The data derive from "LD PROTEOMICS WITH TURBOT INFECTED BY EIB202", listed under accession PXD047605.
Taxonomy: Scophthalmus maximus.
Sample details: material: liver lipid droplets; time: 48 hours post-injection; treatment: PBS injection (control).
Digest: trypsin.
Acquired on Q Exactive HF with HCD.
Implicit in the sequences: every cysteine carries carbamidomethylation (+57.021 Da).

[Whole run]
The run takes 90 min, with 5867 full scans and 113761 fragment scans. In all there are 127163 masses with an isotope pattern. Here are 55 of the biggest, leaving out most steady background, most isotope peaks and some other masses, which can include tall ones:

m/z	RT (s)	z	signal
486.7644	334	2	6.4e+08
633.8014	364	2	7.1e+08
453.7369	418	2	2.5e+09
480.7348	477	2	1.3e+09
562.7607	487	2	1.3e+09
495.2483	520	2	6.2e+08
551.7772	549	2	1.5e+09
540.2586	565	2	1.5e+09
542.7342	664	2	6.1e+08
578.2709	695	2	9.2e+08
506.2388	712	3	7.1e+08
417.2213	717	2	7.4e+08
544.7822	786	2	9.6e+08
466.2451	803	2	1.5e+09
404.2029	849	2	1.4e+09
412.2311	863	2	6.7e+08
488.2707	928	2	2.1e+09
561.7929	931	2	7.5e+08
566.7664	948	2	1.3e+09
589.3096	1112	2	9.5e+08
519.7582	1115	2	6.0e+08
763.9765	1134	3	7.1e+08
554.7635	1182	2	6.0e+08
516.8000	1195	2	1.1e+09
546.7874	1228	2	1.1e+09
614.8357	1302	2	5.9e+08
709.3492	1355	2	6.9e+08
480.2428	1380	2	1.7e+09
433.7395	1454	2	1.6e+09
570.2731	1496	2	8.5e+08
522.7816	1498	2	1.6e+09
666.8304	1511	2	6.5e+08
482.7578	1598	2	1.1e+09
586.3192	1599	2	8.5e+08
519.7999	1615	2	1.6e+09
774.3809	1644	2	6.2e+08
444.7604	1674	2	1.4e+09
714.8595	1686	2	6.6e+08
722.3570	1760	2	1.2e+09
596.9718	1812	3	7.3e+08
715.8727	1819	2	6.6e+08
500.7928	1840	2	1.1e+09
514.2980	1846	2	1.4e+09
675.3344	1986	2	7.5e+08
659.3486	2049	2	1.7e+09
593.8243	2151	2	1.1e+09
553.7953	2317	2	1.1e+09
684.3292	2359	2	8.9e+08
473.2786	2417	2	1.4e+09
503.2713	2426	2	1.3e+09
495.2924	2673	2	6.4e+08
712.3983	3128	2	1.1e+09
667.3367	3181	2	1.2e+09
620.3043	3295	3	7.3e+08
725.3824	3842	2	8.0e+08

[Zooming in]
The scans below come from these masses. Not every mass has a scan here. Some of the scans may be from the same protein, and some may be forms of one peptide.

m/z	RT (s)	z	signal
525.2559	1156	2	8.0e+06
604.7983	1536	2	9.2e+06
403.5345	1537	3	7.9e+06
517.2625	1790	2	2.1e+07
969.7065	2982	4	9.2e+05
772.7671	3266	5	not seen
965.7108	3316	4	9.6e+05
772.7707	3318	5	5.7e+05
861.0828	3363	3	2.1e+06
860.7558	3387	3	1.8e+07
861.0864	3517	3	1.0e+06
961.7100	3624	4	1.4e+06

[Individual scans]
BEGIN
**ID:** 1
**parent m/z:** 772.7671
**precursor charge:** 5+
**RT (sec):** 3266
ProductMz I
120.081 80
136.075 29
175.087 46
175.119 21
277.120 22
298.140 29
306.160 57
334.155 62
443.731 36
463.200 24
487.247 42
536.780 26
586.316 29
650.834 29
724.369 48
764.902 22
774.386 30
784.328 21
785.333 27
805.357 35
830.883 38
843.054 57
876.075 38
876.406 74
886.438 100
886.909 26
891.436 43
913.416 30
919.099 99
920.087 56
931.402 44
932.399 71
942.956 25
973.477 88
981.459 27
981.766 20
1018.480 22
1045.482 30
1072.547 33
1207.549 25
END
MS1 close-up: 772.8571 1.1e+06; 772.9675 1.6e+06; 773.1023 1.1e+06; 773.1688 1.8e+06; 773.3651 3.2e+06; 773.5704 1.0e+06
Identified fragments: Imm-F at 120.081; Imm-Y at 136.075; y(1) at 175.119; b(3)-18 at 298.140; y(7)(2+) at 443.731; y(8)(2+) at 487.247; y(9)(2+) at 536.780; y(10)(2+) at 586.316; y(11)(2+) at 650.834; y(12)(2+) at 724.369; y(7) at 886.438; b(16)(2+) at 891.436; y(8) at 973.477; y(9) at 1072.547
Matches:
1) DSISVFPHISHTVTMEPDSM(+15.99)GQFEVVSPTVNHYR: 50%
2) DSISVFPHISHTVTM(+15.99)EPDSMGQFEVVSPTVNHYR: 10%
Localization is not certain.

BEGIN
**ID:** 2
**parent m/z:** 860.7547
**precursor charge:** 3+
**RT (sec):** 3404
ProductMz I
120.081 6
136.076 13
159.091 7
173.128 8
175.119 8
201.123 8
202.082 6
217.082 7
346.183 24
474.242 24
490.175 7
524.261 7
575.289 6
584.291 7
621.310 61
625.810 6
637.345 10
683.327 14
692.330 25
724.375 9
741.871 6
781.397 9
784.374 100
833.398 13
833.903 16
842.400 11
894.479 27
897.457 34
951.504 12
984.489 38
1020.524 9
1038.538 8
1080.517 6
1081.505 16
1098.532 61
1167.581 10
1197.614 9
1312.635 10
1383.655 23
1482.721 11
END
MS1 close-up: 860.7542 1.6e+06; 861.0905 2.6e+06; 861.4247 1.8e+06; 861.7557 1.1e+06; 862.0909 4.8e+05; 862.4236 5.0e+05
Identified fragments: Imm-F at 120.081; Imm-Y at 136.076; Imm-W at 159.091; a(2) at 173.128; y(1) at 175.119; b(2) at 201.123; int. NS at 202.082; int. SE at 217.082; y(3) at 346.183; y(4) at 474.242; b(4) at 524.261; b(11)-18(2+) at 575.289; b(11)(2+) at 584.291; y(5) at 621.310; b(12)-18(2+) at 625.810; b(5) at 637.345; b(13)-18(2+) at 683.327; b(13)(2+) at 692.330; b(6) at 724.375; b(14)(2+) at 741.871; b(7) at 781.397; y(6) at 784.374; b(16)-18(2+) at 833.398; b(16)-18(2+) iso1 at 833.903; b(16)(2+) at 842.400; b(8) at 894.479; y(7) at 897.457; b(9) at 951.504; y(8) at 984.489; b(10)-18 at 1020.524; b(10) at 1038.538; y(9)-18 at 1080.517; y(9)-17 at 1081.505; y(9) at 1098.532; b(11) at 1167.581; y(11) at 1312.635; b(13) at 1383.655; b(14) at 1482.721
Matches:
1) VTWHLSGLGSETDVNSLYFQGNR: 99%

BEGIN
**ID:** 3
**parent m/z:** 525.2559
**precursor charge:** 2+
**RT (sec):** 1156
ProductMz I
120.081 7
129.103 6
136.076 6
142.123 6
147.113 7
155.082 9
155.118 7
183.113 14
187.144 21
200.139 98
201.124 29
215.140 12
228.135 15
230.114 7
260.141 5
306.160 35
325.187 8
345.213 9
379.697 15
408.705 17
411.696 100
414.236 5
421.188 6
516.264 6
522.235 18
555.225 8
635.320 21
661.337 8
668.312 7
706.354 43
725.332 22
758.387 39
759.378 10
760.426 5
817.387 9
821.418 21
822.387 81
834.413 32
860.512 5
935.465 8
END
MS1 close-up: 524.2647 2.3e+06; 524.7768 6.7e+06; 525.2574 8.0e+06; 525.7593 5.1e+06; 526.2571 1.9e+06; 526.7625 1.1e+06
Identified fragments: y(1)-18 at 129.103; y(1) at 147.113; int. PG at 155.082; int. LT-28 at 187.144; a(2) at 200.139; int. LT at 215.140; b(2) at 228.135; b(3) at 325.187; y(7)-64(2+) at 379.697; y(7)(2+) at 411.696; y(4) at 555.225; y(6)-64 at 661.337; y(5) at 668.312; y(6) at 725.332; y(7)-64 at 758.387; y(7) at 822.387; y(8) at 935.465
Matches:
1) NLPGLTM(+15.99)CK: 90%

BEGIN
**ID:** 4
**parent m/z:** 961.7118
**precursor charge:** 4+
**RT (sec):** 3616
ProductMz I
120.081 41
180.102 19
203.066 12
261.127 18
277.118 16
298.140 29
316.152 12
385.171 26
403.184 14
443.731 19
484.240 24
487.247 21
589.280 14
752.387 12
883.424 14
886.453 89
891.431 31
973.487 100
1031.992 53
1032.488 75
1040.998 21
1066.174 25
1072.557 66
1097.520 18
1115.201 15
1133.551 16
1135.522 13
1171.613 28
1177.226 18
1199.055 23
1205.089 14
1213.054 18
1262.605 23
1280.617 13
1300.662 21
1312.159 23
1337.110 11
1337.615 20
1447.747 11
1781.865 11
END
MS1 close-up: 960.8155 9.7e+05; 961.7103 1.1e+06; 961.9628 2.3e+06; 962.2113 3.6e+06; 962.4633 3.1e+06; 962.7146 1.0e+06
Identified fragments: Imm-F at 120.081; b(2) at 203.066; int. FE at 277.118; b(3)-18 at 298.140; b(3) at 316.152; b(4)-18 at 385.171; b(4) at 403.184; y(7)(2+) at 443.731; b(5)-18 at 484.240; y(8)(2+) at 487.247; y(4) at 589.280; b(14)-18(2+) at 752.387; b(8) at 883.424; y(7) at 886.453; b(16)(2+) at 891.431; y(8) at 973.487; y(18)(2+) at 1031.992; y(18)(2+) iso1 at 1032.488; b(19)(2+) at 1040.998; y(9) at 1072.557; b(20)-18(2+) at 1097.520; y(10) at 1171.613; b(22)(2+) at 1199.055; y(11) at 1300.662; b(24)(2+) at 1337.110; b(24)(2+) iso1 at 1337.615; y(12) at 1447.747; b(16) at 1781.865
Matches:
1) DSISVFPHISHTVTMEPDSMGQFEVVSPTVNHYR: 90%

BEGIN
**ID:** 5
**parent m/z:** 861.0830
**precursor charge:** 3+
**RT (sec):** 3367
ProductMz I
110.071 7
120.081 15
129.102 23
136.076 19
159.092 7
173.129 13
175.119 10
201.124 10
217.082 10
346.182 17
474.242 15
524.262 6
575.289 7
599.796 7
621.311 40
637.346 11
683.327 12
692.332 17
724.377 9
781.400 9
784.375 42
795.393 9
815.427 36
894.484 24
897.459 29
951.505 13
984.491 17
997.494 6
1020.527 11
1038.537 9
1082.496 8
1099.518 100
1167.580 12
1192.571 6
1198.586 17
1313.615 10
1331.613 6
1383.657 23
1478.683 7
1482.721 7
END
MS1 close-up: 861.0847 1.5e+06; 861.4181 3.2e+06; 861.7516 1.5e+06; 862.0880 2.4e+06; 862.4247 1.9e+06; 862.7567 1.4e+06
Against scan 2, this peptide measures about 0.98 Da heavier. The peaks in common include scan 2's b(14), y(1), y(3), y(4), y(5), y(6), y(7) and y(8). Shifted by that mass: that scan's y(9) to 1099.518, y(11) to 1313.615.
Identified fragments: Imm-H at 110.071; Imm-F at 120.081; Imm-Y at 136.076; Imm-W at 159.092; a(2) at 173.129; y(1) at 175.119; b(2) at 201.124; int. SE at 217.082; y(3) at 346.182; y(4) at 474.242; b(4) at 524.262; b(11)-18(2+) at 575.289; y(10)(2+) at 599.796; y(5) at 621.311; b(5) at 637.346; b(13)-18(2+) at 683.327; b(13)(2+) at 692.332; b(6) at 724.377; b(7) at 781.400; y(6) at 784.375; b(8) at 894.484; y(7) at 897.459; b(9) at 951.505; y(8) at 984.491; b(10)-18 at 1020.527; b(10) at 1038.537; y(9)-17 at 1082.496; y(9) at 1099.518; b(11) at 1167.580; y(10) at 1198.586; y(11) at 1313.615; b(13) at 1383.657; b(14) at 1482.721
Matches:
1) VTWHLSGLGSETDVN(+0.98)SLYFQGNR: 99%

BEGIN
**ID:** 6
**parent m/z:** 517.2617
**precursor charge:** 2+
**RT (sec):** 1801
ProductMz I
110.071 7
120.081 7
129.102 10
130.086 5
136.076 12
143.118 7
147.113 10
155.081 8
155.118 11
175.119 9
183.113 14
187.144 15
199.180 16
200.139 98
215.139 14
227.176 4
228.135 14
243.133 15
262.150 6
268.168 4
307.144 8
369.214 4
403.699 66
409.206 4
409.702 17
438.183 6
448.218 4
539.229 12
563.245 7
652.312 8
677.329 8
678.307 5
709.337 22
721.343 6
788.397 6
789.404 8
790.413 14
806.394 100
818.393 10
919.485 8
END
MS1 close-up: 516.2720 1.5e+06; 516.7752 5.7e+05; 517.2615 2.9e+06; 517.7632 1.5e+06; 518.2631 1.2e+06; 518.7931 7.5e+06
Compared with scan 3, this peptide measures about 15.99 Da lighter. The peaks in common include that scan's b(2) and y(1). Shifted by that mass, divided by the ion's charge: that scan's y(4) to 539.229, y(5) to 652.312, y(6) to 709.337, y(7) to 806.394, y(7)(2+) to 403.699.
Identified fragments: y(1)-18 at 129.102; y(1)-17 at 130.086; y(1) at 147.113; int. PG at 155.081; int. LT-28 at 187.144; a(2) at 200.139; int. LT at 215.139; b(2) at 228.135; int. LPG at 268.168; y(2) at 307.144; int. PGLT at 369.214; y(7)(2+) at 403.699; y(3) at 438.183; y(4) at 539.229; y(5) at 652.312; y(6) at 709.337; y(7) at 806.394; y(8) at 919.485
Matches:
1) NLPGLTMCK: 99%

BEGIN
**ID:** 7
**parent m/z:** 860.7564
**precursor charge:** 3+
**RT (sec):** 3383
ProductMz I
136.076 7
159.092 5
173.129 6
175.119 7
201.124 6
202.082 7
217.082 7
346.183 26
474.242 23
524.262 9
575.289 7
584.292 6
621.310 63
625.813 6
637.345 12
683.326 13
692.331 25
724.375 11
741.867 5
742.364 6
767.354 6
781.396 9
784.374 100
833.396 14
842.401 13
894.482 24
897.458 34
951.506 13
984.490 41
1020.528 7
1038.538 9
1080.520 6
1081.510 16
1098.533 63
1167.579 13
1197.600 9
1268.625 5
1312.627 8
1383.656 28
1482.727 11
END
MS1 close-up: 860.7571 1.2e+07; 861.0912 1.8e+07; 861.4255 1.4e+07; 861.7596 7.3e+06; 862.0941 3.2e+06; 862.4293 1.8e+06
Same precursor as scan 2 and at about the same time. The peaks in common include scan 2's y(3), y(4), y(5), y(6), y(7), y(8), y(9) and y(11).
Identified fragments: Imm-Y at 136.076; Imm-W at 159.092; a(2) at 173.129; y(1) at 175.119; b(2) at 201.124; int. NS at 202.082; int. SE at 217.082; y(3) at 346.183; y(4) at 474.242; b(4) at 524.262; b(11)-18(2+) at 575.289; b(11)(2+) at 584.292; y(5) at 621.310; b(12)-18(2+) at 625.813; b(5) at 637.345; b(13)-18(2+) at 683.326; b(13)(2+) at 692.331; b(6) at 724.375; b(14)(2+) at 741.867; b(14)(2+) iso1 at 742.364; y(6)-17 at 767.354; b(7) at 781.396; y(6) at 784.374; b(16)-18(2+) at 833.396; b(16)(2+) at 842.401; b(8) at 894.482; y(7) at 897.458; b(9) at 951.506; y(8) at 984.490; b(10)-18 at 1020.528; b(10) at 1038.538; y(9)-18 at 1080.520; y(9)-17 at 1081.510; y(9) at 1098.533; b(11) at 1167.579; y(10) at 1197.600; b(12) at 1268.625; y(11) at 1312.627; b(13) at 1383.656; b(14) at 1482.727
Matches:
1) VTWHLSGLGSETDVNSLYFQGNR: 99%

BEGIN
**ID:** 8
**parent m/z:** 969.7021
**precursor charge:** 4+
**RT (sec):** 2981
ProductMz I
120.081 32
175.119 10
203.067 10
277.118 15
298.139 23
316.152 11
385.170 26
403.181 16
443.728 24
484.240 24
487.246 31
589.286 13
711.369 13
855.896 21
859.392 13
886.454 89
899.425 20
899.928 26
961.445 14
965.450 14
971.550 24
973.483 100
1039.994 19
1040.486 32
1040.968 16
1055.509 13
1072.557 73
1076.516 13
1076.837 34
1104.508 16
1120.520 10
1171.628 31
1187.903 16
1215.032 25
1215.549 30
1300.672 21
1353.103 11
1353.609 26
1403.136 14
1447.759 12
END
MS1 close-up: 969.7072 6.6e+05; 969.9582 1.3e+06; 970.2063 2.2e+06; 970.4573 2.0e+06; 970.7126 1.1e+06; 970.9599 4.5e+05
Against scan 4, this peptide measures about 31.96 Da heavier. The peaks in common include scan 4's y(7), y(7)(2+), y(8), y(8)(2+), y(9), y(10), y(11) and y(12). Moved by the same mass, divided by the ion's charge: scan 4's b(22)(2+) to 1215.032, b(24)(2+) to 1353.103.
Identified fragments: Imm-F at 120.081; y(1) at 175.119; b(2) at 203.067; int. FE at 277.118; b(3)-18 at 298.139; b(3) at 316.152; b(4)-18 at 385.170; b(4) at 403.181; y(7)(2+) at 443.728; b(5)-18 at 484.240; y(8)(2+) at 487.246; y(4) at 589.286; b(23)(3+) at 859.392; y(7) at 886.454; b(16)(2+) at 899.425; b(16)(2+) iso1 at 899.928; p-17(4+) at 965.450; y(8) at 973.483; y(18)(2+) at 1039.994; y(18)(2+) iso1 at 1040.486; y(9)-17 at 1055.509; y(9) at 1072.557; y(28)(3+) at 1076.516; y(19)(2+) at 1104.508; y(10) at 1171.628; b(22)(2+) at 1215.032; y(11) at 1300.672; b(24)(2+) at 1353.103; b(24)(2+) iso1 at 1353.609; y(12) at 1447.759
Matches:
1) DSISVFPHISHTVTM(+15.99)EPDSM(+15.99)GQFEVVSPTVNHYR: 90%

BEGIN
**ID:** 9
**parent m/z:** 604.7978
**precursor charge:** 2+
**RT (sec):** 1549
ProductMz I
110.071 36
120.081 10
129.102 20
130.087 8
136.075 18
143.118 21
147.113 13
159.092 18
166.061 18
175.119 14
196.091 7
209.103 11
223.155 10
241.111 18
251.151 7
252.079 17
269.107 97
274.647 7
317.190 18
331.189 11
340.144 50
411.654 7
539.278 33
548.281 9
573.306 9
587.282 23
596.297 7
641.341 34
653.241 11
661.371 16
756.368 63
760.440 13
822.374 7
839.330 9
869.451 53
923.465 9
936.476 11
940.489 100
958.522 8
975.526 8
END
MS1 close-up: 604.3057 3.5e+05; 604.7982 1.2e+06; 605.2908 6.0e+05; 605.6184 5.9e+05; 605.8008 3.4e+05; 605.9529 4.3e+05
Identified fragments: Imm-H at 110.071; Imm-F at 120.081; Imm-Y at 136.075; y(1) at 175.119; int. HA at 209.103; a(2) at 241.111; b(2) at 269.107; b(3) at 340.144; y(9)(2+) at 539.278; y(5) at 641.341; y(6) at 756.368; y(7) at 869.451; y(8)-17 at 923.465; y(8) at 940.489
Matches:
1) MHAIN(+0.98)GFVYR: 99%

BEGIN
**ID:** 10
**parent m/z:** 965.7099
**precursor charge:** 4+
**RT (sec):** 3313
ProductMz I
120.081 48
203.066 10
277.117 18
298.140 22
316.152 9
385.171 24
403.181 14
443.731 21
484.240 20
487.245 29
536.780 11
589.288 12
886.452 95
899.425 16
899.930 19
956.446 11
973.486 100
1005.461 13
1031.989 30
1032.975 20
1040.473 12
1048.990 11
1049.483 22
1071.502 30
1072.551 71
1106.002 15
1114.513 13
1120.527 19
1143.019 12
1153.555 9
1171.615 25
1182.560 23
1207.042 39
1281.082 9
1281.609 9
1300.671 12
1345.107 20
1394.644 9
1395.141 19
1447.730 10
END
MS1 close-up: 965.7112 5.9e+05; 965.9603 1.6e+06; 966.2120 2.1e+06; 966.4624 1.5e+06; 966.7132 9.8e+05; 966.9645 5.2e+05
Relative to scan 8, this peptide measures about 15.97 Da lighter. The peaks in common include that scan's y(7), y(7)(2+), y(8), y(8)(2+), y(9), y(10), y(11) and y(12). Shifted by that mass, divided by the ion's charge: that scan's b(22)(2+) to 1207.042, b(24)(2+) to 1345.107, y(18)(2+) to 1031.989.
Identified fragments: Imm-F at 120.081; b(2) at 203.066; int. FE at 277.117; b(3)-18 at 298.140; b(3) at 316.152; b(4)-18 at 385.171; b(4) at 403.181; y(7)(2+) at 443.731; b(5)-18 at 484.240; y(8)(2+) at 487.245; y(9)(2+) at 536.780; y(4) at 589.288; y(7) at 886.452; b(16)(2+) at 899.425; b(16)(2+) iso1 at 899.930; y(8)-17 at 956.446; y(8) at 973.486; b(18)(2+) at 1005.461; y(18)(2+) at 1031.989; b(19)(2+) at 1048.990; b(19)(2+) iso1 at 1049.483; y(9) at 1072.551; b(20)(2+) at 1114.513; b(21)(2+) at 1143.019; y(10) at 1171.615; b(22)(2+) at 1207.042; y(11) at 1300.671; b(24)(2+) at 1345.107; b(25)(2+) at 1394.644; b(25)(2+) iso1 at 1395.141; y(12) at 1447.730
Matches:
1) DSISVFPHISHTVTM(+15.99)EPDSMGQFEVVSPTVNHYR: 90%

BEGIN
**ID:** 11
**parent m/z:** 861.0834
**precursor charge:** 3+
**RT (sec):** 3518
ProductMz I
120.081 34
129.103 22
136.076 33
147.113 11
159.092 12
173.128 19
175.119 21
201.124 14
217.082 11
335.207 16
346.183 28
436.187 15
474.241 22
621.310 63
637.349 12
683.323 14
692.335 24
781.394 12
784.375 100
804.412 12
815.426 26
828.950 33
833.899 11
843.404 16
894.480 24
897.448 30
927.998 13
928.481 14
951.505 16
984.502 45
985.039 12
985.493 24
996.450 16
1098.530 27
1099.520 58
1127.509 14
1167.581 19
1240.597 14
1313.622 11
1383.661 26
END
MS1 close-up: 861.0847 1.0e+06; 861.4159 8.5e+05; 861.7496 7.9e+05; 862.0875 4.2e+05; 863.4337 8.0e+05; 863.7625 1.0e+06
The same precursor as scan 5, but 3 min later. The peaks in common include that scan's y(3), y(4), y(5), y(6), y(7), y(8), y(9) and y(11).
Identified fragments: Imm-F at 120.081; Imm-Y at 136.076; Imm-W at 159.092; a(2) at 173.128; y(1) at 175.119; b(2) at 201.124; int. SE at 217.082; y(3) at 346.183; y(4) at 474.241; y(5) at 621.310; b(5) at 637.349; b(13)-18(2+) at 683.323; b(13)(2+) at 692.335; b(7) at 781.394; y(6) at 784.375; b(16)-18(2+) at 833.899; b(8) at 894.480; y(7) at 897.448; b(9) at 951.505; y(8) at 984.502; y(9) at 1099.520; b(11) at 1167.581; y(11) at 1313.622; b(13) at 1383.661
Matches:
1) VTWHLSGLGSETDVN(+0.98)SLYFQGNR: 98%

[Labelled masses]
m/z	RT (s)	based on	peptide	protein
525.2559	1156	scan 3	NLPGLTM(+15.99)CK	ferroxidase (A0A2U9C202)
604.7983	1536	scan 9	MHAIN(+0.98)GFVYR	ferroxidase (A0A2U9C202)
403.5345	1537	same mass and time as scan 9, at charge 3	MHAIN(+0.98)GFVYR	ferroxidase (A0A2U9C202)
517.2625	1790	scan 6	NLPGLTMCK	ferroxidase (A0A2U9C202)
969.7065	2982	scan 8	DSISVFPHISHTVTM(+15.99)EPDSM(+15.99)GQFEVVSPTVNHYR	ferroxidase (A0A2U9C202)
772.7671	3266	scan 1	DSISVFPHISHTVTMEPDSM(+15.99)GQFEVVSPTVNHYR (only a guess)	ferroxidase (A0A2U9C202), if the peptide is right
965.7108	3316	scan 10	DSISVFPHISHTVTM(+15.99)EPDSMGQFEVVSPTVNHYR	ferroxidase (A0A2U9C202)
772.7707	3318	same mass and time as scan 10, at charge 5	DSISVFPHISHTVTM(+15.99)EPDSMGQFEVVSPTVNHYR	ferroxidase (A0A2U9C202)
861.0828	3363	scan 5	VTWHLSGLGSETDVN(+0.98)SLYFQGNR	ferroxidase (A0A2U9C202)
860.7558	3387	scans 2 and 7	VTWHLSGLGSETDVNSLYFQGNR	ferroxidase (A0A2U9C202)
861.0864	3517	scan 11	VTWHLSGLGSETDVN(+0.98)SLYFQGNR	ferroxidase (A0A2U9C202)
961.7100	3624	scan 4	DSISVFPHISHTVTMEPDSMGQFEVVSPTVNHYR	ferroxidase (A0A2U9C202)

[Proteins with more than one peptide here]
- Scans 2, 3, 4, 5, 6, 7, 8, 9, 10 and 11: 4 peptides of ferroxidase (SMAX5B_022299, A0A2U9C202). These scans cover residues 621-639, 643-665 and 674-707 of its 1073 residues. Scan 1 may belong here too.